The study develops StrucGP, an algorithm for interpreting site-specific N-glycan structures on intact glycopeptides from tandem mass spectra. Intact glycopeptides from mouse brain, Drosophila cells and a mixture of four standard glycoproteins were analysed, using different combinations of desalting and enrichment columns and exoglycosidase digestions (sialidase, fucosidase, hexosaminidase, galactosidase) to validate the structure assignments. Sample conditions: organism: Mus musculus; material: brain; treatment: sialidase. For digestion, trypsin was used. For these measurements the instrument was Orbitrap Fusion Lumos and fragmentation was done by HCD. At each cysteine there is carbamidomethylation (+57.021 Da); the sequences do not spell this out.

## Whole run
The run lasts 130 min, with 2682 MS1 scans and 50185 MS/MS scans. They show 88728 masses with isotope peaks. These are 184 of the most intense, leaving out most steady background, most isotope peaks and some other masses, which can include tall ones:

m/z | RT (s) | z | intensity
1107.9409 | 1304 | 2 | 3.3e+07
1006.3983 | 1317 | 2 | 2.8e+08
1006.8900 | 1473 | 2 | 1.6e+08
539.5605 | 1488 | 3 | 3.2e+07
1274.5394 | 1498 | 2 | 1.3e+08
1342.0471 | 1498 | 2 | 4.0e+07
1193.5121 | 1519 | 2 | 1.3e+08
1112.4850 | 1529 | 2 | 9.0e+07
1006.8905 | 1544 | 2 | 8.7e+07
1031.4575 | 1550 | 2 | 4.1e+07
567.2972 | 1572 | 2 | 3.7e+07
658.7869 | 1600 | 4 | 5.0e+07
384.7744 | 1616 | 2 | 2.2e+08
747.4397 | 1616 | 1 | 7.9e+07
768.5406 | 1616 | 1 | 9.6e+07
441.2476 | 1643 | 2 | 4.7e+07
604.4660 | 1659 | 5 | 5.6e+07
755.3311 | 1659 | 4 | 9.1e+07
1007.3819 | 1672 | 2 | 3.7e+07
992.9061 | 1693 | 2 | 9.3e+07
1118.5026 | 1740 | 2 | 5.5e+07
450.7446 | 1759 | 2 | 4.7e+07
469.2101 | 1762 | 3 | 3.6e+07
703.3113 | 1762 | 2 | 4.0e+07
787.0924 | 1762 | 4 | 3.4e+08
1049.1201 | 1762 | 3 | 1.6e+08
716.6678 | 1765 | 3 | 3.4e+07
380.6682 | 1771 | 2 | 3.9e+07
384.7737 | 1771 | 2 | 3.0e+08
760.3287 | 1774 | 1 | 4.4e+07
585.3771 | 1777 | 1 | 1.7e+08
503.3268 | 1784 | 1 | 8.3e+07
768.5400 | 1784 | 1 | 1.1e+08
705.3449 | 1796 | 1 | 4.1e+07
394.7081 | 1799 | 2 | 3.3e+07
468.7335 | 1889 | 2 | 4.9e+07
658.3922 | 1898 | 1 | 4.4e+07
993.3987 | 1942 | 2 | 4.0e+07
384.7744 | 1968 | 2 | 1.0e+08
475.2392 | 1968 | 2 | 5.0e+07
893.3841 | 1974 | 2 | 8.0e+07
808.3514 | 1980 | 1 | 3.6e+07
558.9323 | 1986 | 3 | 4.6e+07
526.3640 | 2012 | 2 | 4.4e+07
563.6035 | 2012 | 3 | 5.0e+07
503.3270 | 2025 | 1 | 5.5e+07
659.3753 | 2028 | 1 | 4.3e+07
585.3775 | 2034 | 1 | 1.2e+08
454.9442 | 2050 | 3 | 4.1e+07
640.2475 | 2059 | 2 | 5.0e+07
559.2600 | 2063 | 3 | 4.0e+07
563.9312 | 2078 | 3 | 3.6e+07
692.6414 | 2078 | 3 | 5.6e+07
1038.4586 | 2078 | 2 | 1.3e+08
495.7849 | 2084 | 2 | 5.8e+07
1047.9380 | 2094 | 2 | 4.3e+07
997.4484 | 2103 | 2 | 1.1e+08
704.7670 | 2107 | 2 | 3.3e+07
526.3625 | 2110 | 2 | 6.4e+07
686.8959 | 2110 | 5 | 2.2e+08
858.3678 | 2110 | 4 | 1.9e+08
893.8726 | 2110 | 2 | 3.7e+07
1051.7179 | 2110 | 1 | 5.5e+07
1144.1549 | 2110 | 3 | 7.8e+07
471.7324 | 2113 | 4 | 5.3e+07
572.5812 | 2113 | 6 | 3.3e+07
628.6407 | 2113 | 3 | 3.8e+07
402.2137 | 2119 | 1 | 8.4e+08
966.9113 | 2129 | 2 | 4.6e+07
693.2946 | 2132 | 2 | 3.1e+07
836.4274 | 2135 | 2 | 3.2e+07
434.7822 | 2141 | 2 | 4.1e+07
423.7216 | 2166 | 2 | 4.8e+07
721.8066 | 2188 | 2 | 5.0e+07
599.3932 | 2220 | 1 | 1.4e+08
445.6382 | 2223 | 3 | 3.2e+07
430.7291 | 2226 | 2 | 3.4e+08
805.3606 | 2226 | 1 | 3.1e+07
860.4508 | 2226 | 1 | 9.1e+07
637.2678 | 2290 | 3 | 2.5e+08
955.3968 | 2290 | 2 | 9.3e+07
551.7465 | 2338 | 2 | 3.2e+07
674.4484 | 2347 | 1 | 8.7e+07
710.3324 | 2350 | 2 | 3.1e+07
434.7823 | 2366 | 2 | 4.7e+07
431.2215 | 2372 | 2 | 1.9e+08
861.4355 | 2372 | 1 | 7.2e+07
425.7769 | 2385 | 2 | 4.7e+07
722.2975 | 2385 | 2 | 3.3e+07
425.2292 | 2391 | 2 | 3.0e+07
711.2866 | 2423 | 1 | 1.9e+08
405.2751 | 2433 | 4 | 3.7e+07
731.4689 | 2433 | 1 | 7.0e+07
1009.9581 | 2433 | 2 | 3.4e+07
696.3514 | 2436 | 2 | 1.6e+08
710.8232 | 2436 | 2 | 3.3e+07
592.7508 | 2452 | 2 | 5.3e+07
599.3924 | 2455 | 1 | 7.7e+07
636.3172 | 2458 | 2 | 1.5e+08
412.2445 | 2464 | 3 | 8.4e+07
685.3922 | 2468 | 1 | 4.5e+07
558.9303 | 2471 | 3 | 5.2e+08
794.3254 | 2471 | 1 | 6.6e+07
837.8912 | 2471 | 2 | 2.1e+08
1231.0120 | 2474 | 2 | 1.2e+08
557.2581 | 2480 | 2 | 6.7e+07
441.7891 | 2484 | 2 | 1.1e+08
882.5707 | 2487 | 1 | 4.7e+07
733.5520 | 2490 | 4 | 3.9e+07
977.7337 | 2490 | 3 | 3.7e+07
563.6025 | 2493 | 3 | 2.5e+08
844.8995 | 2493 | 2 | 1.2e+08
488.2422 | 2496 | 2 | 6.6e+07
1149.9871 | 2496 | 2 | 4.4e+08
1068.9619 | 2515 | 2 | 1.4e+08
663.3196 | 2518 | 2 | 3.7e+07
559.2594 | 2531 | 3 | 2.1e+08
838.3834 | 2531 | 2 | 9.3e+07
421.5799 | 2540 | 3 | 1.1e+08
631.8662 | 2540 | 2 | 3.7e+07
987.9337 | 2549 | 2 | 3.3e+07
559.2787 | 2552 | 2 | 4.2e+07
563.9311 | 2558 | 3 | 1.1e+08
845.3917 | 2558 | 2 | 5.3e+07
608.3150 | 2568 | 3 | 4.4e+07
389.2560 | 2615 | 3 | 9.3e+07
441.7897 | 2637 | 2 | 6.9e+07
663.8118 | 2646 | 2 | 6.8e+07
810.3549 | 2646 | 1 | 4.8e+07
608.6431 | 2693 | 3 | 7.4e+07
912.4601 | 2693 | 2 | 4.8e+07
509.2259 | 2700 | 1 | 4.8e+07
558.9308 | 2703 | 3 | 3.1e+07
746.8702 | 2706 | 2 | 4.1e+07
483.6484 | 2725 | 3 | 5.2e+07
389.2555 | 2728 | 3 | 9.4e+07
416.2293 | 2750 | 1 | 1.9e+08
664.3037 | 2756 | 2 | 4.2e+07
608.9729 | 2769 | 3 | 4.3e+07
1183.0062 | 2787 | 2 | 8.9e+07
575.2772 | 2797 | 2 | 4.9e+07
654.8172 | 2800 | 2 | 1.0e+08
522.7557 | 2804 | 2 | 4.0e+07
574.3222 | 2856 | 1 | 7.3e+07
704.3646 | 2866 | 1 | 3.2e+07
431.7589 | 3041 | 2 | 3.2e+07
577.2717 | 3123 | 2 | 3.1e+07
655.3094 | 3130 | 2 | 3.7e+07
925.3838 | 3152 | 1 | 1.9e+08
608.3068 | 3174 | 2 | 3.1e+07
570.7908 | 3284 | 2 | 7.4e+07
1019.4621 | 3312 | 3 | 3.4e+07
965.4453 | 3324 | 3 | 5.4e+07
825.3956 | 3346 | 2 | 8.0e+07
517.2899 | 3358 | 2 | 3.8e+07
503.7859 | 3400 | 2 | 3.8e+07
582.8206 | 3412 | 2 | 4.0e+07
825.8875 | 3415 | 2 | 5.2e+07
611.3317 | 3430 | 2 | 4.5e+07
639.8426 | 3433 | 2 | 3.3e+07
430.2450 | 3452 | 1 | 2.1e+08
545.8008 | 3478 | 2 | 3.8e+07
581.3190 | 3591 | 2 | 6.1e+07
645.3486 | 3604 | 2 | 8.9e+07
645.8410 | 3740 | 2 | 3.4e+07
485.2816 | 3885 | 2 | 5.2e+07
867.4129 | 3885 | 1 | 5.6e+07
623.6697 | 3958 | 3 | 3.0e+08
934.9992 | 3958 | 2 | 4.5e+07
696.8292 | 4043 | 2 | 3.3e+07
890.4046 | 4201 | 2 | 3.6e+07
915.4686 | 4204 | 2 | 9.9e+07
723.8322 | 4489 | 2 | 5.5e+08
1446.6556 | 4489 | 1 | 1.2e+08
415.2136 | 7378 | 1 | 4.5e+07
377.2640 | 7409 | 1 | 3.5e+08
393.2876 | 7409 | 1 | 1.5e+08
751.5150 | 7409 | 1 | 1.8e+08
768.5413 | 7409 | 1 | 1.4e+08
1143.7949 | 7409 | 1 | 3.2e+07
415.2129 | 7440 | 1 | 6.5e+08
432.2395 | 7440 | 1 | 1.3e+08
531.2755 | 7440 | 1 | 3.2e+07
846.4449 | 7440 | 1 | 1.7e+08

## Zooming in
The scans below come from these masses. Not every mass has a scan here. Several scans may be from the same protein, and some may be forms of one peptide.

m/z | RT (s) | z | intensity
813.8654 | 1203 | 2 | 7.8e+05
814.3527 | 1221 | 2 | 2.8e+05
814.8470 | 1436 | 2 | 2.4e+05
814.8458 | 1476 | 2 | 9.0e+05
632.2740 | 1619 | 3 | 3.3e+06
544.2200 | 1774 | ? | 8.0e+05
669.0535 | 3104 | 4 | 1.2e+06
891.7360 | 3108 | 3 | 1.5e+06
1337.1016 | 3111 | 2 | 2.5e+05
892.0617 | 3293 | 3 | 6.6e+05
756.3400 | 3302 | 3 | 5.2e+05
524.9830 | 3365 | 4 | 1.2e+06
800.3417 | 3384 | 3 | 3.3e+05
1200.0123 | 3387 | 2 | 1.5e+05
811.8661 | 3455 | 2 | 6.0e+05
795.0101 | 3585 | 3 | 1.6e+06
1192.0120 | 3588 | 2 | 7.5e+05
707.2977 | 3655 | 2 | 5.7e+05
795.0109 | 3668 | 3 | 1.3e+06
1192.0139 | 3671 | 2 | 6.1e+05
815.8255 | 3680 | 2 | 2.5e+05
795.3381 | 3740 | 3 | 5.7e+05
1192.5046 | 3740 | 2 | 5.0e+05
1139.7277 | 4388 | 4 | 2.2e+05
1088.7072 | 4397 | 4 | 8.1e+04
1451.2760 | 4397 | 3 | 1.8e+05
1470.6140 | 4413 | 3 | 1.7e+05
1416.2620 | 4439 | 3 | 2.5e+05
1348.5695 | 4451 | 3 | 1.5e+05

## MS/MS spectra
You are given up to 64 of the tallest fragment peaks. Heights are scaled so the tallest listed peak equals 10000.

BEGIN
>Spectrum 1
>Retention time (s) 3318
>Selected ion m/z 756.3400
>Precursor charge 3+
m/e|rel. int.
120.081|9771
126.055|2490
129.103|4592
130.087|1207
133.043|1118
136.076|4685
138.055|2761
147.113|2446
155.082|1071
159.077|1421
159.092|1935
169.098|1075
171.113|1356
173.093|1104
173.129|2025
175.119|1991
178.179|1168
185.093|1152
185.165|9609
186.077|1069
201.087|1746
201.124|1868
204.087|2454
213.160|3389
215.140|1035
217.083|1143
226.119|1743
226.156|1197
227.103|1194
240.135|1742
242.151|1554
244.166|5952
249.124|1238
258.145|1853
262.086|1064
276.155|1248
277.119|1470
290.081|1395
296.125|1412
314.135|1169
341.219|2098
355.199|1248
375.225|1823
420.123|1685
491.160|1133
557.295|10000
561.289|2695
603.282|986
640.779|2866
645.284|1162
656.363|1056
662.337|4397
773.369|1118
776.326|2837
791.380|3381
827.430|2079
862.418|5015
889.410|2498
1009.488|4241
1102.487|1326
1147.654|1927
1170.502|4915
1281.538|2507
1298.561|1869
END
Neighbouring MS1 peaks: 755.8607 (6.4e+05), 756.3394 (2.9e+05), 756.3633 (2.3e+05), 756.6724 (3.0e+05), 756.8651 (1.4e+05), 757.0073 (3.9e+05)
Rank 1: SAQKDDMIFEDCGNVPSEPK (prob. 99%)
Protein: Sodium/potassium-transporting ATPase subunit beta-1 (Atp1b1, P14094)
Explained peaks: y(1) (147.113) | y(2) (244.166) | y(5) (557.295) | y(6) (656.363) | y(8) (827.430) | y(10) (1102.487) | b(2) (159.077) | b(6) (645.284) | b(7) (776.326) | b(8) (889.410) | b(11)^2 (640.779) | y(1)-H2O (129.103) | y(1)-NH3 (130.087) | y(2)-H2O (226.156) | y(3)-H2O (355.199) | int PSE-H2O (296.125) | int PSE (314.135) | immonium F (120.081) | immonium C(cam) (133.043)

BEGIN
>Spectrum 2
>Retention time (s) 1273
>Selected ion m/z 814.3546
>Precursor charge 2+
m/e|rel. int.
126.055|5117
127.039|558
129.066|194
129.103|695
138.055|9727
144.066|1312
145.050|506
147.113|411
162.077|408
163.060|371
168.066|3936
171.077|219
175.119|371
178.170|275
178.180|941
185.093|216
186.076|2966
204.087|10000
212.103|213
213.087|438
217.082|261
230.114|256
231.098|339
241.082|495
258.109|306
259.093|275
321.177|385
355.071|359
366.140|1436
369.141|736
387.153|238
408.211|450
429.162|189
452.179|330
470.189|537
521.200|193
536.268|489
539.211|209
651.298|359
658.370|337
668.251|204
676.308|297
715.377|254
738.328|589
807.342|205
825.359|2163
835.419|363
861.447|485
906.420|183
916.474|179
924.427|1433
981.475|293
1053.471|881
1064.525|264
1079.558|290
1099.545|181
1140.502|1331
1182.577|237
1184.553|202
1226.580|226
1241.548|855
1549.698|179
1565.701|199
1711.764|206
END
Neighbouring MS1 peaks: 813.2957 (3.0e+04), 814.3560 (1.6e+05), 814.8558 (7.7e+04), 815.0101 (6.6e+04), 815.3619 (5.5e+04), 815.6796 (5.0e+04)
Rank 1: EEQTSEVSSN(+0.98)QSSSK (prob. 95%)
Protein: Trafficking protein particle complex subunit 12 (Trappc12, Q8K2L8)
Explained peaks: y(1) (147.113) | y(3) (321.177) | y(4) (408.211) | y(5) (536.268) | y(6) (651.298) | y(7) (738.328) | y(8) (825.359) | y(9) (924.427) | y(10) (1053.471) | y(11) (1140.502) | y(12) (1241.548) | b(2) (259.093) | b(3) (387.153) | y(1)-H2O (129.103) | y(8)-H2O (807.342) | y(9)-H2O (906.420) | y(13)-H2O^2 (676.308) | b(2)-H2O (241.082) | b(3)-H2O (369.141) | b(4)-H2O (470.189) | a(2) (231.098)

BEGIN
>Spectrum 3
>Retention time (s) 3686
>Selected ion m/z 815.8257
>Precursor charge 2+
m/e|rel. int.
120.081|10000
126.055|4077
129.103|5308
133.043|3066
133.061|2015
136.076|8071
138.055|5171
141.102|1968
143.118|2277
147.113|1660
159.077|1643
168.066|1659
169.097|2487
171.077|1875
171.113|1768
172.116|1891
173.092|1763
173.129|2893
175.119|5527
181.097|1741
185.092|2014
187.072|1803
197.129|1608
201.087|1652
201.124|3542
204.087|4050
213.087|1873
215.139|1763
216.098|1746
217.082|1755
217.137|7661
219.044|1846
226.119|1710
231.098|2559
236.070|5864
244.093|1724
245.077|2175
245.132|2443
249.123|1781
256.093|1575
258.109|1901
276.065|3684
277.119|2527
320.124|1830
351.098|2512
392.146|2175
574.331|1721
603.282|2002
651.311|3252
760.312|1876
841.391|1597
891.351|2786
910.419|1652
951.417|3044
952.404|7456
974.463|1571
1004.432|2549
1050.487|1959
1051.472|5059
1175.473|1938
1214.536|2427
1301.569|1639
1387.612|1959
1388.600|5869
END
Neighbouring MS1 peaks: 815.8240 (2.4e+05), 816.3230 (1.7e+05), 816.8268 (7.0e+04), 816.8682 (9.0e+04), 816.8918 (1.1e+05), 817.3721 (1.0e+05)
Rank 1: DSAQKDDMIFEDCG (prob. 85%)
Protein: Sodium/potassium-transporting ATPase subunit beta-1 (Atp1b1, P14094)
Explained peaks: y(2) (236.070) | y(3) (351.098) | b(7) (760.312) | b(8) (891.351) | b(9) (1004.432) | b(3)-H2O (256.093) | immonium F (120.081) | immonium C(cam) (133.043)

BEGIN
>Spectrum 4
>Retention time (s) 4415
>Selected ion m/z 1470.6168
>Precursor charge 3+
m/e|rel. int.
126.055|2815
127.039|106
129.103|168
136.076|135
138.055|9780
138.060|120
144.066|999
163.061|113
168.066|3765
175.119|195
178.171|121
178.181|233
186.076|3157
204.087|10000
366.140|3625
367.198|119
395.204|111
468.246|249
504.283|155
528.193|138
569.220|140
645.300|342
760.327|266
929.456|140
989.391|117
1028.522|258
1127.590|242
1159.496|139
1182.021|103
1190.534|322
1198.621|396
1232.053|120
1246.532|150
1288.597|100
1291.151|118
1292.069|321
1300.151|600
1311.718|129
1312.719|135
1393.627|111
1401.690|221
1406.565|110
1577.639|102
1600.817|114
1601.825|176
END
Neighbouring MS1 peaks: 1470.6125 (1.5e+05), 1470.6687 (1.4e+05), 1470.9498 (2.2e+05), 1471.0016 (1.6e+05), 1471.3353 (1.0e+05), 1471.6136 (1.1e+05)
Rank 1: FKLDWLGN(+2028.74)CSGLNDDSYGYR with an M+1 precursor (prob. 90%)
Protein: Sodium/potassium-transporting ATPase subunit beta-1 (Atp1b1, P14094)
Explained peaks: y(1) (175.119) | y(3) (395.204) | y(5) (645.300) | y(6) (760.327) | y(8) (989.391) | y(10) (1159.496) | y(11) (1246.532) | y(12) (1406.565) | y(14) (1577.639) | b(4) (504.283) | ox HexNAc fragment (138.055) | ox HexNAc fragment (144.066) | ox HexNAc-2H2O (168.066) | ox HexNAc-H2O (186.076) | ox HexNAc (204.087) | ox HexHexNAc (366.140) | ox Hex2HexNAc (528.193) | Y0^2 (1190.534) | Y1^2 (1292.069) | Y2^2 (1393.627) | immonium Y (136.076)

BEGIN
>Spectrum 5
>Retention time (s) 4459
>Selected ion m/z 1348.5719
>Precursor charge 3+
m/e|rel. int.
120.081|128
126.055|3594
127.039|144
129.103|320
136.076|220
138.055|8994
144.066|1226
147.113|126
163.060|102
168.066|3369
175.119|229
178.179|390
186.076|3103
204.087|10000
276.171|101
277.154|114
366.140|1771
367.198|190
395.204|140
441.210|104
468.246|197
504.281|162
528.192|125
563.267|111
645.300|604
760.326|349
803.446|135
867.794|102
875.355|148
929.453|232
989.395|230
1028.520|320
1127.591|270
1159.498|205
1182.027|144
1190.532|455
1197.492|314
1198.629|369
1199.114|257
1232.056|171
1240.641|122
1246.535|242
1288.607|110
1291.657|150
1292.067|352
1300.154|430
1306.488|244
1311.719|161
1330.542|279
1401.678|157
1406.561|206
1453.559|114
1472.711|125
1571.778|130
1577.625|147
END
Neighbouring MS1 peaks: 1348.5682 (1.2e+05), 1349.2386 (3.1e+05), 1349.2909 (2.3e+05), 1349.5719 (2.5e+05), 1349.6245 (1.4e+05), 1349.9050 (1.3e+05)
Rank 1: FKLDWLGN(+1663.61)CSGLNDDSYGYR (prob. 90%)
Protein: Sodium/potassium-transporting ATPase subunit beta-1 (Atp1b1, P14094)
Explained peaks: y(1) (175.119) | y(3) (395.204) | y(5) (645.300) | y(6) (760.326) | y(7) (875.355) | y(8) (989.395) | y(10) (1159.498) | y(11) (1246.535) | y(12) (1406.561) | y(14) (1577.625) | b(2) (276.171) | b(4) (504.281) | b(6) (803.446) | ox HexNAc fragment (138.055) | ox HexNAc fragment (144.066) | ox HexNAc-2H2O (168.066) | ox HexNAc-H2O (186.076) | ox HexNAc (204.087) | ox HexHexNAc (366.140) | ox Hex2HexNAc (528.192) | Y0^2 (1190.532) | Y1^2 (1292.067) | immonium F (120.081) | immonium Y (136.076)

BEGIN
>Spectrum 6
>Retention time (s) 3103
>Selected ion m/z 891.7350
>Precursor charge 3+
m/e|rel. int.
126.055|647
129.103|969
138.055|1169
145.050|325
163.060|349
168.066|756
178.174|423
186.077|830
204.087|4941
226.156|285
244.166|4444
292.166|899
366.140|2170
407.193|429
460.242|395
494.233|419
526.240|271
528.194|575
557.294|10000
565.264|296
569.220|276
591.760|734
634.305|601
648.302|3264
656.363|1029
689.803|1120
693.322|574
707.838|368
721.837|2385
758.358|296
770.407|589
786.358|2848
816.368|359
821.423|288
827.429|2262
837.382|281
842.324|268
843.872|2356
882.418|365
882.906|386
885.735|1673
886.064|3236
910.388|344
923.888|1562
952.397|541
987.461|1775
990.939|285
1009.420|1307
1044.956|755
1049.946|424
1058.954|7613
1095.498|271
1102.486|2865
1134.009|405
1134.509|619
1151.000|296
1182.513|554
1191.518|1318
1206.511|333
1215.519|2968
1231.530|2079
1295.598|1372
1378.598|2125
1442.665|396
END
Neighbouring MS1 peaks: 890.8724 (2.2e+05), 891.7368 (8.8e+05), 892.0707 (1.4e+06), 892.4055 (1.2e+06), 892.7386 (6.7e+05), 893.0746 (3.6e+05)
Compared with scan 1, the neutral mass is about 406.18 Da heavier. Recurring here: that scan's y(2), y(5), y(6), y(8) and y(10). Moved by the same mass, divided by the ion's charge: scan 1's b(2) to 565.264 (b(5) here), b(7) to 1182.513 (b(10) here), b(8) to 1295.598 (b(11) here), b(11)^2 to 843.872 (b(14)^2 here).
Rank 1: YKDSAQKDDMIFEDCGNVPSEPK (prob. 99%)
Protein: Sodium/potassium-transporting ATPase subunit beta-1 (Atp1b1, P14094)
Explained peaks: y(2) (244.166) | y(4) (460.242) | y(5) (557.294) | y(6) (656.363) | y(7) (770.407) | y(8) (827.429) | y(9) (987.461) | y(10) (1102.486) | y(11) (1231.530) | y(12) (1378.598) | y(12)^2 (689.803) | y(17)^2 (990.939) | y(20)^2 (1134.009) | y(21)^2 (1191.518) | y(22)^3 (837.382) | b(2) (292.166) | b(3) (407.193) | b(5) (565.264) | b(6) (693.322) | b(7) (821.423) | b(9)^2 (526.240) | b(10) (1182.513) | b(10)^2 (591.760) | b(11) (1295.598) | b(11)^2 (648.302) | b(12) (1442.665) | b(12)^2 (721.837) | b(13)^2 (786.358) | b(14)^2 (843.872) | b(15)^2 (923.888) | b(16)^2 (952.397) | b(17)^2 (1009.420) | b(18)^2 (1058.954) | b(20)^2 (1151.000) | b(21)^2 (1215.519) | y(1)-H2O (129.103) | y(2)-H2O (226.156) | b(18)-H2O^2 (1049.946) | b(21)-H2O^2 (1206.511) | precursor-H2O^3 (885.735) | precursor-NH3^3 (886.064) | y(20)^2 13C (1134.509)

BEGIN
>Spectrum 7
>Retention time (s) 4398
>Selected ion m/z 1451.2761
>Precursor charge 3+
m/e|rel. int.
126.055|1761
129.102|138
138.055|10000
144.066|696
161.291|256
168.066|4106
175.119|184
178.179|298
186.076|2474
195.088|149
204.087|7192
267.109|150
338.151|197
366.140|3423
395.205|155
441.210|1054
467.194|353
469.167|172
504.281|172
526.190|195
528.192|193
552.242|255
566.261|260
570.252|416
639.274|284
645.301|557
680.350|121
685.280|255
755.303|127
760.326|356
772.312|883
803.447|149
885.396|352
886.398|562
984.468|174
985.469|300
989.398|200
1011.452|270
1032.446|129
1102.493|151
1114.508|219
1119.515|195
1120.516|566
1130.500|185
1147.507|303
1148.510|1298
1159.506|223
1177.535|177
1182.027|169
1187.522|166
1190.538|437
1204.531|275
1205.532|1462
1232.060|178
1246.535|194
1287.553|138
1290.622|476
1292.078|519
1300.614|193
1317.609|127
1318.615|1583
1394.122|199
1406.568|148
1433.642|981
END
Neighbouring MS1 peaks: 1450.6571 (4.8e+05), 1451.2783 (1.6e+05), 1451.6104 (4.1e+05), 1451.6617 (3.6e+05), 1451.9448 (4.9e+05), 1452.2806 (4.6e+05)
Rank 1: FKLDWLGNCSGLNDDSYGYR, glycosylated (about 1972 Da of glycan, composition uncertain) (prob. 90%)
Protein: Sodium/potassium-transporting ATPase subunit beta-1 (Atp1b1, P14094)
Explained peaks: y(1) (175.119) | y(3) (395.205) | y(5) (645.301) | y(6) (760.326) | y(8) (989.398) | y(10) (1159.506) | y(11) (1246.535) | y(12) (1406.568) | b(4) (504.281) | b(6) (803.447) | ox HexNAc fragment (138.055) | ox HexNAc fragment (144.066) | ox HexNAc-2H2O (168.066) | ox HexNAc-H2O (186.076) | ox HexNAc (204.087) | ox HexHexNAc (366.140) | ox Hex2HexNAc (528.192) | Y0^2 (1190.538) | Y1^2 (1292.078)

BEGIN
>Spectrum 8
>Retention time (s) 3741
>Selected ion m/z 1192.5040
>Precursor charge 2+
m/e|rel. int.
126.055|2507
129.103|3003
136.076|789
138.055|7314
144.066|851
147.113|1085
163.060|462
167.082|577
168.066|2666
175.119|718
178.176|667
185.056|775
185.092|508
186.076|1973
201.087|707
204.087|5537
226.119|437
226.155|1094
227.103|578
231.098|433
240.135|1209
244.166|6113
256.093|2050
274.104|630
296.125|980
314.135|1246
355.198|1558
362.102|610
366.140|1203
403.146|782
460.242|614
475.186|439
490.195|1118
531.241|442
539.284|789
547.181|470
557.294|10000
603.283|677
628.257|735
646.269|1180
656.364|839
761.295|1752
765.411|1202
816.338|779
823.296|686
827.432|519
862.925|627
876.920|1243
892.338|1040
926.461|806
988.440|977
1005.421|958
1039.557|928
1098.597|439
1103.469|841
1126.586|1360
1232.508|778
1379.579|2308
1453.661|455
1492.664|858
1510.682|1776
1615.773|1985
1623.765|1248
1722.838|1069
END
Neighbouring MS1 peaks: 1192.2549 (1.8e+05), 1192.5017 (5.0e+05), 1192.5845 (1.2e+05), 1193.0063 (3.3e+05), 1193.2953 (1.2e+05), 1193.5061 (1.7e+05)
Against scan 1, the neutral mass is about 117.00 Da heavier. Shared peaks include scan 1's y(1), y(2), y(5) and y(6).
Rank 1: DSAQ(+0.98)KDDMIFEDCGN(+0.98)VPSEPK (prob. 99%)
Protein: Sodium/potassium-transporting ATPase subunit beta-1 (Atp1b1, P14094)
Explained peaks: y(1) (147.113) | y(2) (244.166) | y(4) (460.242) | y(5) (557.294) | y(6) (656.364) | y(9) (988.440) | y(10) (1103.469) | y(11) (1232.508) | y(12) (1379.579) | y(13) (1492.664) | b(3) (274.104) | b(4) (403.146) | b(5) (531.241) | b(6) (646.269) | b(7) (761.295) | b(8) (892.338) | b(9) (1005.421) | y(1)-H2O (129.103) | y(2)-H2O (226.155) | y(3)-H2O (355.198) | y(5)-H2O (539.284) | b(2)-H2O (185.056) | b(3)-H2O (256.093) | b(6)-H2O (628.257) | int PS-H2O (167.082) | int PS (185.092) | int AQ(+0.98) (201.087) | int EP (227.103) | int PSE-H2O (296.125) | int PSE (314.135) | int DDM (362.102) | int DDMI (475.186) | int KDDM (490.195)

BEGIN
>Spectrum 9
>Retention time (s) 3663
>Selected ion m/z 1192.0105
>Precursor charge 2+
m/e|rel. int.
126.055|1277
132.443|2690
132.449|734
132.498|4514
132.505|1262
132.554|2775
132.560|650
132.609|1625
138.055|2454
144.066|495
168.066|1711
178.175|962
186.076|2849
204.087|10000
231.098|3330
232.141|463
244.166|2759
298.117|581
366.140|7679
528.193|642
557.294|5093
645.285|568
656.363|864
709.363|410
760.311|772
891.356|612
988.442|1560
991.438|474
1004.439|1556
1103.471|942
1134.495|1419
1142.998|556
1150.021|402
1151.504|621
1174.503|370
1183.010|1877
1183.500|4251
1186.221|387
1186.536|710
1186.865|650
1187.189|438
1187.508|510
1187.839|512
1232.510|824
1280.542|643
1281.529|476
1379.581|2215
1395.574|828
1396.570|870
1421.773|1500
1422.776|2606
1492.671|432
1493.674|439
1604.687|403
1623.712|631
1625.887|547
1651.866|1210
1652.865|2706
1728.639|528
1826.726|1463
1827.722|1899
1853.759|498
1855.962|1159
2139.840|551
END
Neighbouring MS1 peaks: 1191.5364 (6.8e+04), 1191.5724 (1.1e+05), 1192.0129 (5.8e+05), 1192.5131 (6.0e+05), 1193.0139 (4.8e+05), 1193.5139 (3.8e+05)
Relative to scan 8, this peptide measures about 0.99 Da lighter. Recurring here: scan 8's y(2), y(5), y(6), y(9), y(10), y(11), y(12) and y(13). Moved by the same mass: that scan's b(6) to 645.285, b(7) to 760.311, b(8) to 891.356, b(9) to 1004.439.
Rank 1: DSAQKDDMIFEDCGN(+0.98)VPSEPK (prob. 95%)
Protein: Sodium/potassium-transporting ATPase subunit beta-1 (Atp1b1, P14094)
Explained peaks: y(2) (244.166) | y(5) (557.294) | y(6) (656.363) | y(9) (988.442) | y(10) (1103.471) | y(11) (1232.510) | y(12) (1379.581) | y(13) (1492.671) | y(14) (1623.712) | y(16) (1853.759) | y(17)^2 (991.438) | y(20)^2 (1134.495) | b(6) (645.285) | b(7) (760.311) | b(8) (891.356) | b(9) (1004.439) | b(10) (1151.504) | b(11) (1280.542) | b(12) (1395.574) | b(16) (1826.726) | b(19) (2139.840) | precursor-H2O^2 (1183.010) | precursor-NH3^2 (1183.500) | b(12) 13C (1396.570) | y(13) 13C (1493.674) | b(16) 13C (1827.722)

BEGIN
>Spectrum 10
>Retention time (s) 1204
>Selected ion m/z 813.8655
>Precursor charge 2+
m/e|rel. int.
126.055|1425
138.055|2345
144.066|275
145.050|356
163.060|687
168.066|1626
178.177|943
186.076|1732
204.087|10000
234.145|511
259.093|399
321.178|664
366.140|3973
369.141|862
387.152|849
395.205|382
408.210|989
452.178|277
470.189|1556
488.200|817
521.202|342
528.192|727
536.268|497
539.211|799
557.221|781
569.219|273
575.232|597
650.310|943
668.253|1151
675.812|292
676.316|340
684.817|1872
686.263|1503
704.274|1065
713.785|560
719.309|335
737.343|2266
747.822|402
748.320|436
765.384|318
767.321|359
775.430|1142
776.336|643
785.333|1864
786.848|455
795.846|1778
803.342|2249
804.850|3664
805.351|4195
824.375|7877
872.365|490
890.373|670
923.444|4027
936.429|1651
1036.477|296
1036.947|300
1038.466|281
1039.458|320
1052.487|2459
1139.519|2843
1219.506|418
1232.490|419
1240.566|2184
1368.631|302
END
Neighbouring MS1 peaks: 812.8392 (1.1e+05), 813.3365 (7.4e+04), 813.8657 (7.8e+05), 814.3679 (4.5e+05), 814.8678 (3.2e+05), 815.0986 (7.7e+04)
Against scan 2, the neutral mass is about 0.98 Da lighter. Shared peaks include scan 2's b(2), b(3), y(3), y(4) and y(5). Shifted by that mass: scan 2's y(6) to 650.310, y(7) to 737.343, y(8) to 824.375, y(9) to 923.444, y(10) to 1052.487.
Rank 1: EEQTSEVSSNQSSSK (prob. 99%)
Protein: Trafficking protein particle complex subunit 12 (Trappc12, Q8K2L8)
Explained peaks: y(2) (234.145) | y(3) (321.178) | y(4) (408.210) | y(5) (536.268) | y(6) (650.310) | y(7) (737.343) | y(8) (824.375) | y(9) (923.444) | y(10) (1052.487) | y(11) (1139.519) | y(12) (1240.566) | y(13) (1368.631) | y(13)^2 (684.817) | b(2) (259.093) | b(3) (387.152) | b(4) (488.200) | b(5) (575.232) | b(6) (704.274) | b(7) (803.342) | b(8) (890.373) | b(11) (1219.506) | y(13)-H2O^2 (675.812) | b(3)-H2O (369.141) | b(4)-H2O (470.189) | b(5)-H2O (557.221) | b(6)-H2O (686.263) | b(7)-H2O (785.333) | b(8)-H2O (872.365) | precursor-H2O^2 (804.850) | precursor-NH3^2 (805.351) | y(13)-H2O^2 13C (676.316)

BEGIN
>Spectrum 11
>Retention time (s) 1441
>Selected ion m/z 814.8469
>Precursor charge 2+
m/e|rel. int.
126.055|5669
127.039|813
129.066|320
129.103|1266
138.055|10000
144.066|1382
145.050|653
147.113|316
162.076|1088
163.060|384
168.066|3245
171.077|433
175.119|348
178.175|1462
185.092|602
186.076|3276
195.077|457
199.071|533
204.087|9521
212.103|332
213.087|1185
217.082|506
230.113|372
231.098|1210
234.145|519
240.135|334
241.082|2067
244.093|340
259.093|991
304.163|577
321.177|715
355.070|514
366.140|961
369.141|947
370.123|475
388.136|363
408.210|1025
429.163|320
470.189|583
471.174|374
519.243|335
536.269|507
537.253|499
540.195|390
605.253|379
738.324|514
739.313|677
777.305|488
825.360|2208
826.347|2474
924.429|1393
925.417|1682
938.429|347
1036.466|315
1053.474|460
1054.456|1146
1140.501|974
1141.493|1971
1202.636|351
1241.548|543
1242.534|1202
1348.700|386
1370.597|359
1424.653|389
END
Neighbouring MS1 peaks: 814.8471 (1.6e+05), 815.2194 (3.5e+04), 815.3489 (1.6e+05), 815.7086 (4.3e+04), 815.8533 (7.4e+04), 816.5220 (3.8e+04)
Compared with scan 2, this peptide measures about 0.98 Da heavier. Shared peaks include that scan's b(2), y(1), y(3) and y(4). Shifted by that mass: scan 2's y(5) to 537.253, y(7) to 739.313, y(8) to 826.347, y(9) to 925.417, y(10) to 1054.456.
Rank 1: EEQTSEVSSN(+0.98)Q(+0.98)SSSK (prob. 80%) / EEQ(+0.98)TSEVSSNQ(+0.98)SSSK (prob. 5%) / EEQ(+0.98)TSEVSSN(+0.98)QSSSK (prob. 5%)
Protein: Trafficking protein particle complex subunit 12 (Trappc12, Q8K2L8)
Explained peaks (first sequence): y(1) (147.113) | y(2) (234.145) | y(3) (321.177) | y(4) (408.210) | y(5) (537.253) | y(7) (739.313) | y(8) (826.347) | y(9) (925.417) | y(10) (1054.456) | y(11) (1141.493) | y(12) (1242.534) | y(13) (1370.597) | b(2) (259.093) | y(1)-H2O (129.103) | y(5)-H2O (519.243) | b(2)-H2O (241.082) | b(3)-H2O (369.141) | b(3)-NH3 (370.123) | b(4)-H2O (470.189) | b(4)-NH3 (471.174) | a(2) (231.098)

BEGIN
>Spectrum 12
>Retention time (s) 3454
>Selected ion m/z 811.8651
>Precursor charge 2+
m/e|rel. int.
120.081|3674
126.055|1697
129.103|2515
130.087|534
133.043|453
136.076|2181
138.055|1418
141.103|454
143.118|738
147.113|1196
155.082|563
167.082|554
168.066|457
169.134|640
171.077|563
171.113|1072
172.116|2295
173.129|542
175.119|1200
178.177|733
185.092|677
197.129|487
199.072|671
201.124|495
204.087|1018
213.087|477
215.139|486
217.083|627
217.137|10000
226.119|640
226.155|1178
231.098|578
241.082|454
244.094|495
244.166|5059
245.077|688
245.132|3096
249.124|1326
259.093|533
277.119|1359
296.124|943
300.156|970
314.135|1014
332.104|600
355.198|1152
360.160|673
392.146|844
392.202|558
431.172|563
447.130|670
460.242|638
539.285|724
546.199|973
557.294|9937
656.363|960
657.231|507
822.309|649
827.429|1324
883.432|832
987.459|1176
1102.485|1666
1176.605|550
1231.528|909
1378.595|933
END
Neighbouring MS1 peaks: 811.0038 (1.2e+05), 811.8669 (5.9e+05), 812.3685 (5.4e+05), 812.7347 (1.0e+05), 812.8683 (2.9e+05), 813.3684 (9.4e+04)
Against scan 1, this peptide measures about 644.28 Da lighter. Shared peaks include scan 1's y(1), y(2), y(5), y(6), y(8) and y(10). Shifted by that mass: that scan's b(8) to 245.132 (b(2) here).
Rank 1: MIFEDCGNVPSEPK (prob. 99%)
Protein: Sodium/potassium-transporting ATPase subunit beta-1 (Atp1b1, P14094)
Explained peaks: y(1) (147.113) | y(2) (244.166) | y(4) (460.242) | y(5) (557.294) | y(6) (656.363) | y(8) (827.429) | y(9) (987.459) | y(10) (1102.485) | y(11) (1231.528) | y(12) (1378.595) | b(2) (245.132) | b(3) (392.202) | y(1)-H2O (129.103) | y(1)-NH3 (130.087) | y(2)-H2O (226.155) | y(3)-H2O (355.198) | y(5)-H2O (539.285) | a(2) (217.137) | int PS-H2O (167.082) | int VP-CO (169.134) | int PS (185.092) | int VP (197.129) | int SE-H2O (199.072) | int SE (217.083) | int ED (245.077) | int FE-CO (249.124) | int FE (277.119) | int PSE-H2O (296.124) | int PSE (314.135) | int CGN (332.104) | int FED (392.146) | int CGNV (431.172) | int DCGN (447.130) | immonium F (120.081) | immonium C(cam) (133.043)

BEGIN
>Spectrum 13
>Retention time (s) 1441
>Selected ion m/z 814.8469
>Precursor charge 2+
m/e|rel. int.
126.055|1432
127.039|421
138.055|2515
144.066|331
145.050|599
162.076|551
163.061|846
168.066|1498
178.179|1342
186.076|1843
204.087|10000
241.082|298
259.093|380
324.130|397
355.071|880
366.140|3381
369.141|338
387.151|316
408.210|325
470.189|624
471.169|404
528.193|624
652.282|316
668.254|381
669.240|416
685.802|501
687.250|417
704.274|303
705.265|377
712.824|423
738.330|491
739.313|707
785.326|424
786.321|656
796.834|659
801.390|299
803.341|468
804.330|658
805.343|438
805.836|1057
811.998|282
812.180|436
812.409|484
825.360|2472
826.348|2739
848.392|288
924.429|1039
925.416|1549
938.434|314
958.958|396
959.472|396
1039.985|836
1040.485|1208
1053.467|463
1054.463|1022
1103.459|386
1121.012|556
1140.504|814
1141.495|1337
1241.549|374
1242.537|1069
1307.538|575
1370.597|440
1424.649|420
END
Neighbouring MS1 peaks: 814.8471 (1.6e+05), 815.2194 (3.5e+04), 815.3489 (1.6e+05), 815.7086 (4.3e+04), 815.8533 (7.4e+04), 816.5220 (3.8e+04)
Compared with scan 2, the neutral mass is about 0.98 Da heavier. Recurring here: that scan's b(2), b(3) and y(4). Shifted by that mass: scan 2's y(6) to 652.282, y(7) to 739.313, y(8) to 826.348, y(9) to 925.416, y(10) to 1054.463.
Rank 1: EEQTSEVSSN(+0.98)Q(+0.98)SSSK (prob. 95%)
Protein: Trafficking protein particle complex subunit 12 (Trappc12, Q8K2L8)
Explained peaks: y(4) (408.210) | y(6) (652.282) | y(7) (739.313) | y(8) (826.348) | y(9) (925.416) | y(10) (1054.463) | y(11) (1141.495) | y(12) (1242.537) | y(13) (1370.597) | y(13)^2 (685.802) | b(2) (259.093) | b(3) (387.151) | b(6) (704.274) | b(7) (803.341) | b(2)-H2O (241.082) | b(3)-H2O (369.141) | b(4)-H2O (470.189) | b(4)-NH3 (471.169) | b(6)-NH3 (687.250) | b(7)-H2O (785.326) | b(7)-NH3 (786.321) | precursor-H2O^2 (805.836)

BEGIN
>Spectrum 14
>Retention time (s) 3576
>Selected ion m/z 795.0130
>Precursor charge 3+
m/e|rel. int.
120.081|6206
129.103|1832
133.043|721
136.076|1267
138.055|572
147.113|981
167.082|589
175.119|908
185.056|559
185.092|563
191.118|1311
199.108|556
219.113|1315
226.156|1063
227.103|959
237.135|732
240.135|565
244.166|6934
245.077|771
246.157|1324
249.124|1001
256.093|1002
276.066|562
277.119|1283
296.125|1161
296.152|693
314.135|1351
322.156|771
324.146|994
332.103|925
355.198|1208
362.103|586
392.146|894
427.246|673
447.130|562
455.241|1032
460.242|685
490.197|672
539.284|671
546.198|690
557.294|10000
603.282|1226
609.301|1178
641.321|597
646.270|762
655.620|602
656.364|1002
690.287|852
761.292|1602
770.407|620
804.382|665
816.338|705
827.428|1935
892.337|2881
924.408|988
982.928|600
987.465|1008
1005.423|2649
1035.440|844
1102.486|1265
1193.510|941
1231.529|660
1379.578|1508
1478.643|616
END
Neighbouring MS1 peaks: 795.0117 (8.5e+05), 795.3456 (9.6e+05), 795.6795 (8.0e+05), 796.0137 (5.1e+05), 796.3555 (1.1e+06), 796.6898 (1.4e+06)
Same neutral mass as scan 9, in a different charge state. A modification may sit on another residue here, which would move the fragments between the two sites. The peaks in common include that scan's y(2), y(5) and y(6).
Rank 1: DSAQ(+0.98)KDDMIFEDCGNVPSEPK (prob. 95%)
Protein: Sodium/potassium-transporting ATPase subunit beta-1 (Atp1b1, P14094)
Explained peaks: y(1) (147.113) | y(2) (244.166) | y(4) (460.242) | y(5) (557.294) | y(6) (656.364) | y(7) (770.407) | y(8) (827.428) | y(9) (987.465) | y(10) (1102.486) | y(11) (1231.529) | b(6) (646.270) | b(7) (761.292) | b(8) (892.337) | b(9) (1005.423) | y(1)-H2O (129.103) | y(2)-H2O (226.156) | y(3)-H2O (355.198) | y(5)-H2O (539.284) | b(2)-H2O (185.056) | b(3)-H2O (256.093) | int PS-H2O (167.082) | int PS (185.092) | int EP-CO (199.108) | int EP (227.103) | int ED (245.077) | int FE-CO (249.124) | int DC (276.066) | int FE (277.119) | int PSE-H2O (296.125) | int PSE (314.135) | int CGN (332.103) | int DDM (362.103) | int FED (392.146) | int DCGN (447.130) | int KDDM (490.197) | immonium F (120.081) | immonium C(cam) (133.043)

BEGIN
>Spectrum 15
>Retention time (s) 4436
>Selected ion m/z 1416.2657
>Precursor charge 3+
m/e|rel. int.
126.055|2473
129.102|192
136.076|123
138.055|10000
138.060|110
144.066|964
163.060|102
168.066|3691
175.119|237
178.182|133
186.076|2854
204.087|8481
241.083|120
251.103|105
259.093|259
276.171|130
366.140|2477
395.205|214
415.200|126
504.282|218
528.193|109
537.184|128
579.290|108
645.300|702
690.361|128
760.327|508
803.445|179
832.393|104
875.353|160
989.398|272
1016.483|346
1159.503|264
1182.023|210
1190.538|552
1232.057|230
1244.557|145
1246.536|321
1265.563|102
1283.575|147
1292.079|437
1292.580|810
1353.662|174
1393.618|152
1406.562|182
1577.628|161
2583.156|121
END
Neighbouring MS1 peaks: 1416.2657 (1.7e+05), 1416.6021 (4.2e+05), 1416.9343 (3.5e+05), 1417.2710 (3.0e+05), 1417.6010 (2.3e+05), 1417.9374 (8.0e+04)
Rank 1: FKLDWLGN(+1866.69)CSGLNDDSYGYR (prob. 90%)
Protein: Sodium/potassium-transporting ATPase subunit beta-1 (Atp1b1, P14094)
Explained peaks: y(1) (175.119) | y(3) (395.205) | y(5) (645.300) | y(6) (760.327) | y(7) (875.353) | y(8) (989.398) | y(10) (1159.503) | y(11) (1246.536) | y(12) (1406.562) | y(14) (1577.628) | b(2) (276.171) | b(4) (504.282) | b(5) (690.361) | b(6) (803.445) | ox HexNAc fragment (138.055) | ox HexNAc fragment (144.066) | ox HexNAc-2H2O (168.066) | ox HexNAc-H2O (186.076) | ox HexNAc (204.087) | ox HexHexNAc (366.140) | ox Hex2HexNAc (528.193) | Y0^2 (1190.538) | Y1^2 (1292.079) | Y2^2 (1393.618) | Y1 (2583.156) | int SY (251.103) | int LDW (415.200) | immonium Y (136.076) | Y1^2 13C (1292.580)

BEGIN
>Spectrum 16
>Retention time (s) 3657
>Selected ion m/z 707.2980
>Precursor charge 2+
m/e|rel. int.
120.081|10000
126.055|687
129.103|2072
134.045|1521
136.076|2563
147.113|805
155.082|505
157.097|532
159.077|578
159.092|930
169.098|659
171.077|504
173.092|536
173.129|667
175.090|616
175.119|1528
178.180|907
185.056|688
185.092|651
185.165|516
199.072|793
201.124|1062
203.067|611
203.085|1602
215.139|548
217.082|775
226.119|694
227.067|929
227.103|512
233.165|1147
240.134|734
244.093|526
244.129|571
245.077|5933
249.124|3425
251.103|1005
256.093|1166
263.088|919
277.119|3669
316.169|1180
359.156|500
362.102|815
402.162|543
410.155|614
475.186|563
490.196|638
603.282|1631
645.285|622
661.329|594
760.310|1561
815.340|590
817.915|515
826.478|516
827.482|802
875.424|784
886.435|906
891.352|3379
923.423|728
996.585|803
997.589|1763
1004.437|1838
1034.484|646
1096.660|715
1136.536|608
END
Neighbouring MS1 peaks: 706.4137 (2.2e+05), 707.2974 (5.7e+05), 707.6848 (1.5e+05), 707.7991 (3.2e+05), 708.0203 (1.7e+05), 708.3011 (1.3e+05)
Compared with scan 3, the neutral mass is about 217.06 Da lighter. Shared peaks include scan 3's b(7), b(8) and b(9). Moved by the same mass: scan 3's y(3) to 134.045 (y(1) here).
Rank 1: DSAQKDDMIFED (prob. 99%)
Protein: Sodium/potassium-transporting ATPase subunit beta-1 (Atp1b1, P14094)
Explained peaks: y(1) (134.045) | y(2) (263.088) | y(3) (410.155) | b(2) (203.067) | b(4) (402.162) | b(6) (645.285) | b(7) (760.310) | b(8) (891.352) | b(9) (1004.437) | y(2)-H2O (245.077) | b(2)-H2O (185.056) | b(3)-H2O (256.093) | int KDD (359.156) | int DDM (362.102) | int DDMI (475.186) | int KDDM (490.196) | immonium F (120.081)

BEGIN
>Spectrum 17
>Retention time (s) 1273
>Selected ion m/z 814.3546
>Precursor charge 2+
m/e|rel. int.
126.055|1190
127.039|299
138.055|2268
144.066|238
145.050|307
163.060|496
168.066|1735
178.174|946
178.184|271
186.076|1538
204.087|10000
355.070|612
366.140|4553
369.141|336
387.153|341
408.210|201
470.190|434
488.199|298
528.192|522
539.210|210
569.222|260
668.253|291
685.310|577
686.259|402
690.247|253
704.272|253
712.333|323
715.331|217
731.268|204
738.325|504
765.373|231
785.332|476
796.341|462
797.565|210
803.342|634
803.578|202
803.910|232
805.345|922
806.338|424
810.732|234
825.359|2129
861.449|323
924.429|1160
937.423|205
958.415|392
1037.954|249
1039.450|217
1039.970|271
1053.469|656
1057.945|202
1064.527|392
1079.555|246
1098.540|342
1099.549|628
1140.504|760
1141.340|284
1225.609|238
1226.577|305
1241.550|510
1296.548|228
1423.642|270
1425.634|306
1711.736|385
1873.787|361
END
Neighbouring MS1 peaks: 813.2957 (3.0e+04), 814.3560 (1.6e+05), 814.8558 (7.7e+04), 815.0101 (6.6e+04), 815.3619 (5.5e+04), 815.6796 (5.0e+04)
The same precursor as scan 2 and at about the same time. A modification may sit on another residue here, which would move the fragments between the two sites. The peaks in common include that scan's b(3), y(4), y(7), y(8), y(9), y(10), y(11) and y(12).
Rank 1: EEQTSEVSSNQ(+0.98)SSSK (prob. 70%) / EEQTSEVSSN(+0.98)QSSSK (prob. 25%)
Protein: Trafficking protein particle complex subunit 12 (Trappc12, Q8K2L8)
Explained peaks (first sequence): y(4) (408.210) | y(7) (738.325) | y(8) (825.359) | y(9) (924.429) | y(10) (1053.469) | y(11) (1140.504) | y(12) (1241.550) | y(13)^2 (685.310) | b(3) (387.153) | b(4) (488.199) | b(6) (704.272) | b(7) (803.342) | b(3)-H2O (369.141) | b(4)-H2O (470.190) | b(6)-H2O (686.259) | b(7)-H2O (785.332) | precursor-H2O^2 (805.345)

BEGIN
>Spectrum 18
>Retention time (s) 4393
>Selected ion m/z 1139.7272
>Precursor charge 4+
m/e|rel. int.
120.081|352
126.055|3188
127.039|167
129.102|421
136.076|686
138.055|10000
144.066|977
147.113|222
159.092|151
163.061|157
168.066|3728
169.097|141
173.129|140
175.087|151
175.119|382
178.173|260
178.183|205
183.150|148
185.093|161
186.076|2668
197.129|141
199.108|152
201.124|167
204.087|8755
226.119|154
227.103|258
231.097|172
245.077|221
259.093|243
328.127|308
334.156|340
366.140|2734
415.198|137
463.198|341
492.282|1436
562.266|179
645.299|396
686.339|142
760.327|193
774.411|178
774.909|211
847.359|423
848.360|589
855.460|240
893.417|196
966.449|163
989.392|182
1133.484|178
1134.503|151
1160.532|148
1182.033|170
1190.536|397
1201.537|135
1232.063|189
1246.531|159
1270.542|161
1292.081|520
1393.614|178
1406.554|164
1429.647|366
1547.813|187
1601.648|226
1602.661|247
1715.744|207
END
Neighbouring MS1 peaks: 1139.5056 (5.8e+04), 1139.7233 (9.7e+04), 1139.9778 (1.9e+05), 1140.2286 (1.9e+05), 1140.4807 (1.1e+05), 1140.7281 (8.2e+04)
Rank 1: FKLDWLGNCSGLNDDSYGYR, glycosylated (about 2175 Da of glycan, composition uncertain), taking the precursor as the M+1 isotope peak (prob. 90%)
Protein: Sodium/potassium-transporting ATPase subunit beta-1 (Atp1b1, P14094)
Explained peaks: y(1) (175.119) | y(5) (645.299) | y(6) (760.327) | y(8) (989.392) | y(11) (1246.531) | y(12) (1406.554) | ox HexNAc fragment (138.055) | ox HexNAc fragment (144.066) | ox HexNAc-2H2O (168.066) | ox HexNAc-H2O (186.076) | ox HexNAc (204.087) | ox HexHexNAc (366.140) | Y0^2 (1190.536) | Y1^2 (1292.081) | Y2^2 (1393.614) | int LDW (415.198) | immonium F (120.081) | immonium Y (136.076) | immonium W (159.092)

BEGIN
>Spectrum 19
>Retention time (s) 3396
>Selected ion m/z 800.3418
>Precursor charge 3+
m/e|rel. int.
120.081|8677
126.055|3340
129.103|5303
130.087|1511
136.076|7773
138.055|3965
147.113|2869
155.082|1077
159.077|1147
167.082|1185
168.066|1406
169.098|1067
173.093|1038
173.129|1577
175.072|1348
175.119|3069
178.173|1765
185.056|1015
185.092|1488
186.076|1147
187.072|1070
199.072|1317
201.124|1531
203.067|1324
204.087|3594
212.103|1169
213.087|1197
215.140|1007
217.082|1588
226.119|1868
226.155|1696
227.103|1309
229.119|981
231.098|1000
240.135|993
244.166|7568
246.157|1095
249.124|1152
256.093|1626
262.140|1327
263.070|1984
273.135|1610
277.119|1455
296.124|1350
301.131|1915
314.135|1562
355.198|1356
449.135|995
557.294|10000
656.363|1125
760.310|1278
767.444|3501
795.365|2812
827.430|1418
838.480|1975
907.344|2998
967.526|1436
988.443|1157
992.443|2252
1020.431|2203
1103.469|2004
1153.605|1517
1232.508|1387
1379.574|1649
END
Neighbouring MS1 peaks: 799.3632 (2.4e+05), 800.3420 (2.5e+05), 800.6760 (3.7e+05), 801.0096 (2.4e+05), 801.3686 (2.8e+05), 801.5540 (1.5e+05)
Against scan 8, the neutral mass is about 15.01 Da heavier. Recurring here: that scan's y(1), y(2), y(5), y(6), y(9), y(10), y(11) and y(12). Shifted by that mass: that scan's b(8) to 907.344, b(9) to 1020.431.
Rank 1: DSAQKDDM(+15.99)IFEDCGN(+0.98)VPSEPK (prob. 95%)
Protein: Sodium/potassium-transporting ATPase subunit beta-1 (Atp1b1, P14094)
Explained peaks: y(1) (147.113) | y(2) (244.166) | y(5) (557.294) | y(6) (656.363) | y(9) (988.443) | y(10) (1103.469) | y(11) (1232.508) | y(12) (1379.574) | b(2) (203.067) | b(7) (760.310) | b(8) (907.344) | b(9) (1020.431) | y(1)-H2O (129.103) | y(1)-NH3 (130.087) | y(2)-H2O (226.155) | y(3)-H2O (355.198) | b(2)-H2O (185.056) | b(3)-H2O (256.093) | a(2) (175.072) | a(9) (992.443) | int PSE-H2O (296.124) | int PSE (314.135) | immonium F (120.081)

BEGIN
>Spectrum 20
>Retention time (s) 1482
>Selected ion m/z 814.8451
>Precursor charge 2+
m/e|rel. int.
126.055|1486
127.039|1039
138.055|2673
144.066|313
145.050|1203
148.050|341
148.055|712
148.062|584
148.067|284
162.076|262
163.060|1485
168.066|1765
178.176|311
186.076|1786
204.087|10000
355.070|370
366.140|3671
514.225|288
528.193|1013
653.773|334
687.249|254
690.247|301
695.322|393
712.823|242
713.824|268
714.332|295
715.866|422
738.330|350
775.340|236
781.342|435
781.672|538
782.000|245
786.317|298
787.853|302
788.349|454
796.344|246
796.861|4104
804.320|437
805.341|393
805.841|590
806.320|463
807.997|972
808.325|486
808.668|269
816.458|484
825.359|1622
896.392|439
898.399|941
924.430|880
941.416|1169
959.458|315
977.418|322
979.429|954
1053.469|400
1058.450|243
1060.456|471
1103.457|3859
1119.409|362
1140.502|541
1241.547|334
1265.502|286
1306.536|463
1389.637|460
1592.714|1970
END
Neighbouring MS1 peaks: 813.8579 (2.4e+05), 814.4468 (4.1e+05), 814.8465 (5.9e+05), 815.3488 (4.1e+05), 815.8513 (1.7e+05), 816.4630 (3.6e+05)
Against scan 2, this peptide measures about 0.98 Da heavier. Shared peaks include that scan's y(7), y(8), y(9), y(10), y(11) and y(12).
Rank 1: EEQ(+0.98)TSEVSSNQ(+0.98)SSSK (prob. 60%) / EEQ(+0.98)TSEVSSN(+0.98)QSSSK (prob. 25%)
Protein: Trafficking protein particle complex subunit 12 (Trappc12, Q8K2L8)
Explained peaks (first sequence): y(7) (738.330) | y(8) (825.359) | y(9) (924.430) | y(10) (1053.469) | y(11) (1140.502) | y(12) (1241.547) | b(7) (804.320) | y(8)-NH3 (808.325) | b(6)-H2O (687.249) | b(7)-H2O (786.317) | precursor-H2O^2 (805.841) | precursor-NH3^2 (806.320)

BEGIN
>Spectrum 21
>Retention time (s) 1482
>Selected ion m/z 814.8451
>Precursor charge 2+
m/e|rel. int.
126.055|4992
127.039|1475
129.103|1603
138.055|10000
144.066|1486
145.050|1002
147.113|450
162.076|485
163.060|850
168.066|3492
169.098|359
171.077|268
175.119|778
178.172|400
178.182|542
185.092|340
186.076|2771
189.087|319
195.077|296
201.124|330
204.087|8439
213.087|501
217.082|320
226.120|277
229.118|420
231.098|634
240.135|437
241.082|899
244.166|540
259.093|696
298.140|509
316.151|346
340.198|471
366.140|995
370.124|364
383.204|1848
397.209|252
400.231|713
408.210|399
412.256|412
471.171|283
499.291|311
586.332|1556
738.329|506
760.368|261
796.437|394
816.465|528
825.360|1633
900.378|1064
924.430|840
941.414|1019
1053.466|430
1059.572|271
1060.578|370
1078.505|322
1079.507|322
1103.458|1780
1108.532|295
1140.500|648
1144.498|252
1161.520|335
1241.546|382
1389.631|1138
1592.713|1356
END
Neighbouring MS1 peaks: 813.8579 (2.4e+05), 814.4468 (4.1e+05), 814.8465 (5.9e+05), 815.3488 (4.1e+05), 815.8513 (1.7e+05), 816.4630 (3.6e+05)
Compared with scan 2, the neutral mass is about 0.98 Da heavier. The peaks in common include that scan's y(1), y(4), y(7), y(8), y(9), y(10), y(11) and y(12).
Rank 1: EEQ(+0.98)TSEVSSNQ(+0.98)SSSK (prob. 65%) / EEQ(+0.98)TSEVSSN(+0.98)QSSSK (prob. 25%)
Protein: Trafficking protein particle complex subunit 12 (Trappc12, Q8K2L8)
Explained peaks (first sequence): y(1) (147.113) | y(4) (408.210) | y(7) (738.329) | y(8) (825.360) | y(9) (924.430) | y(10) (1053.466) | y(11) (1140.500) | y(12) (1241.546) | b(2) (259.093) | y(1)-H2O (129.103) | b(2)-H2O (241.082) | b(3)-H2O (370.124) | b(4)-H2O (471.171) | a(2) (231.098)

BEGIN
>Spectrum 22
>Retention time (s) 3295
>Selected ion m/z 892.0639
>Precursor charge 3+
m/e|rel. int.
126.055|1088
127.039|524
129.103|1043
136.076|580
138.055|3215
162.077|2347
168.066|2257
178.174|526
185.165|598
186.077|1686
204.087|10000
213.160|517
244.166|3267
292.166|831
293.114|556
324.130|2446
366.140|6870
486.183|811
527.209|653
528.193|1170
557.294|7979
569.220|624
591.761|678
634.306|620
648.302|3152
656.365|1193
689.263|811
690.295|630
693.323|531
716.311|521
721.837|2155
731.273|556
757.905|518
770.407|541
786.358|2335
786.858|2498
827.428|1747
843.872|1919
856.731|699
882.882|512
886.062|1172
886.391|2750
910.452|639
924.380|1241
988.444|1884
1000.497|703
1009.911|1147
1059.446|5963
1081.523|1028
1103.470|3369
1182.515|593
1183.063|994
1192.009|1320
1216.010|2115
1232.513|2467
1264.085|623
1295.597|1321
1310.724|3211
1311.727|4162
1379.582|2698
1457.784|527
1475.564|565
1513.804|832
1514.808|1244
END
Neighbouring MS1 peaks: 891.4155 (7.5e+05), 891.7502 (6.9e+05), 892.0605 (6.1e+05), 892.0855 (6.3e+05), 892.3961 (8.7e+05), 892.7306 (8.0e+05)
Relative to scan 6, this peptide measures about 0.99 Da heavier. Shared peaks include scan 6's b(11), b(11)^2, b(12)^2, b(13)^2, b(14)^2, y(2), y(5) and y(6). Shifted by that mass, divided by the ion's charge: that scan's b(17)^2 to 1009.911, b(18)^2 to 1059.446, b(21)^2 to 1216.010, y(9) to 988.444, y(10) to 1103.470.
Rank 1: YKDSAQKDDMIFEDCGN(+0.98)VPSEPK (prob. 60%)
Protein: Sodium/potassium-transporting ATPase subunit beta-1 (Atp1b1, P14094), if the peptide is right
Explained peaks: y(2) (244.166) | y(5) (557.294) | y(6) (656.365) | y(9) (988.444) | y(10) (1103.470) | y(11) (1232.513) | y(12) (1379.582) | y(12)^2 (690.295) | y(21)^2 (1192.009) | b(2) (292.166) | b(6) (693.323) | b(10) (1182.515) | b(10)^2 (591.761) | b(11) (1295.597) | b(11)^2 (648.302) | b(12)^2 (721.837) | b(13)^2 (786.358) | b(14)^2 (843.872) | b(17)^2 (1009.911) | b(18)^2 (1059.446) | b(21)^2 (1216.010) | y(1)-H2O (129.103) | precursor-H2O^3 (886.062) | precursor-NH3^3 (886.391) | immonium Y (136.076) | b(13)^2 13C (786.858)

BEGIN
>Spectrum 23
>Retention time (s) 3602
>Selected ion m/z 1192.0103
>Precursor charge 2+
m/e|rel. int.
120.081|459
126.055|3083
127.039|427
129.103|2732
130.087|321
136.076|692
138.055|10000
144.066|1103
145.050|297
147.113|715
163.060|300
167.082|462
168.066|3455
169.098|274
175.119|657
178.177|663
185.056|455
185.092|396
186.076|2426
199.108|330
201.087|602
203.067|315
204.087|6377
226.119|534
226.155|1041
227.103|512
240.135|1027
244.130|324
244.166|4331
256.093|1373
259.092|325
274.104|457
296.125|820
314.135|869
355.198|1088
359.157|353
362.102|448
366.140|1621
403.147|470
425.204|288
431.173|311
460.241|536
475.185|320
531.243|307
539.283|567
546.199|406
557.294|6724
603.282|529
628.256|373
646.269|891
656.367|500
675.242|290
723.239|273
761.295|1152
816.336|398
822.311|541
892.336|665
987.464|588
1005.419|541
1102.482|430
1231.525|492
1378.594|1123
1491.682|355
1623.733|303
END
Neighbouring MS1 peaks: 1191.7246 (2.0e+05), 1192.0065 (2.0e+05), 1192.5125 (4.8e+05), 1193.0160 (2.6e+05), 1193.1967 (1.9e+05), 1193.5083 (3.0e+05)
Same precursor as scan 9. A modification may sit on another residue here, which would move the fragments between the two sites. Recurring here: scan 9's y(2), y(5) and y(6).
Rank 1: DSAQ(+0.98)KDDMIFEDCGNVPSEPK (prob. 99%)
Protein: Sodium/potassium-transporting ATPase subunit beta-1 (Atp1b1, P14094)
Explained peaks: y(1) (147.113) | y(2) (244.166) | y(4) (460.241) | y(5) (557.294) | y(6) (656.367) | y(9) (987.464) | y(10) (1102.482) | y(11) (1231.525) | y(12) (1378.594) | y(13) (1491.682) | b(2) (203.067) | b(3) (274.104) | b(4) (403.147) | b(5) (531.243) | b(6) (646.269) | b(7) (761.295) | b(8) (892.336) | b(9) (1005.419) | y(1)-H2O (129.103) | y(1)-NH3 (130.087) | y(2)-H2O (226.155) | y(3)-H2O (355.198) | y(5)-H2O (539.283) | b(2)-H2O (185.056) | b(3)-H2O (256.093) | b(6)-H2O (628.256) | int PSE-H2O (296.125) | int PSE (314.135) | int KDD (359.157) | int DDM (362.102) | int CGNV (431.173) | int DDMI (475.185) | immonium F (120.081)

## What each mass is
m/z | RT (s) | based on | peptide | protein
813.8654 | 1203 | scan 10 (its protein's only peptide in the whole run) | EEQTSEVSSNQSSSK | Trappc12 (rests on one peptide)
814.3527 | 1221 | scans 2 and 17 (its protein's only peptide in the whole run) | EEQTSEVSSN(+0.98)QSSSK | Trappc12 (rests on one peptide)
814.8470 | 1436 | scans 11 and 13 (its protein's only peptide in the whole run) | EEQTSEVSSN(+0.98)Q(+0.98)SSSK | Trappc12 (rests on one peptide)
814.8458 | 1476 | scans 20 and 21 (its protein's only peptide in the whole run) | EEQ(+0.98)TSEVSSNQ(+0.98)SSSK (site uncertain) | Trappc12 (rests on one peptide)
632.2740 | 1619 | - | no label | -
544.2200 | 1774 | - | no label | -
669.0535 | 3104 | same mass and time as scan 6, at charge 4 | YKDSAQKDDMIFEDCGNVPSEPK | Atp1b1
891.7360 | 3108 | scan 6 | YKDSAQKDDMIFEDCGNVPSEPK | Atp1b1
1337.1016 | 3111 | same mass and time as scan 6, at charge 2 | YKDSAQKDDMIFEDCGNVPSEPK | Atp1b1
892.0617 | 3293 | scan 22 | YKDSAQKDDMIFEDCGN(+0.98)VPSEPK (uncertain) | Atp1b1, if the peptide is right
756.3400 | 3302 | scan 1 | SAQKDDMIFEDCGNVPSEPK | Atp1b1
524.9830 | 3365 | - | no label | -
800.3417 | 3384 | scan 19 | DSAQKDDM(+15.99)IFEDCGN(+0.98)VPSEPK | Atp1b1
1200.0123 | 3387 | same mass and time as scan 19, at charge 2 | DSAQKDDM(+15.99)IFEDCGN(+0.98)VPSEPK | Atp1b1
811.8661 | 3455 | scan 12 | MIFEDCGNVPSEPK | Atp1b1
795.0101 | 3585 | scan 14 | DSAQ(+0.98)KDDMIFEDCGNVPSEPK | Atp1b1
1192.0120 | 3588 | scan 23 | DSAQ(+0.98)KDDMIFEDCGNVPSEPK | Atp1b1
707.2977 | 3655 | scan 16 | DSAQKDDMIFED | Atp1b1
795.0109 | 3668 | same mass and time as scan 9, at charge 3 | DSAQKDDMIFEDCGN(+0.98)VPSEPK | Atp1b1
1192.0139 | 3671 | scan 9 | DSAQKDDMIFEDCGN(+0.98)VPSEPK | Atp1b1
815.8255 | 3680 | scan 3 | DSAQKDDMIFEDCG | Atp1b1
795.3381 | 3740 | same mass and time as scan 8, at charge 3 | DSAQ(+0.98)KDDMIFEDCGN(+0.98)VPSEPK | Atp1b1
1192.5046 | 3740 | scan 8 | DSAQ(+0.98)KDDMIFEDCGN(+0.98)VPSEPK | Atp1b1
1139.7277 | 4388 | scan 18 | FKLDWLGNCSGLNDDSYGYR carrying about 2175 Da of N-glycan of unsettled composition, taking the precursor as the M+1 isotope peak | Atp1b1
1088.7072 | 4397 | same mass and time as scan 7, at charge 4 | FKLDWLGNCSGLNDDSYGYR with an N-glycan of about 1972 Da, composition not settled | Atp1b1
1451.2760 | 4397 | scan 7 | FKLDWLGNCSGLNDDSYGYR with an N-glycan of about 1972 Da, composition not settled | Atp1b1
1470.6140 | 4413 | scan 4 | FKLDWLGN(+2028.74)CSGLNDDSYGYR with an M+1 precursor | Atp1b1
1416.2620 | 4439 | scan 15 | FKLDWLGN(+1866.69)CSGLNDDSYGYR | Atp1b1
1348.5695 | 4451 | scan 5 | FKLDWLGN(+1663.61)CSGLNDDSYGYR | Atp1b1

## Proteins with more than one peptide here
- Scans 1, 3, 4, 5, 6, 7, 8, 9, 12, 14, 15, 16, 18, 19 and 23: 7 peptides of Sodium/potassium-transporting ATPase subunit beta-1 (Atp1b1, P14094). These scans cover residues 112-134 and 151-170 of its 304 residues. Scan 22 may belong here too.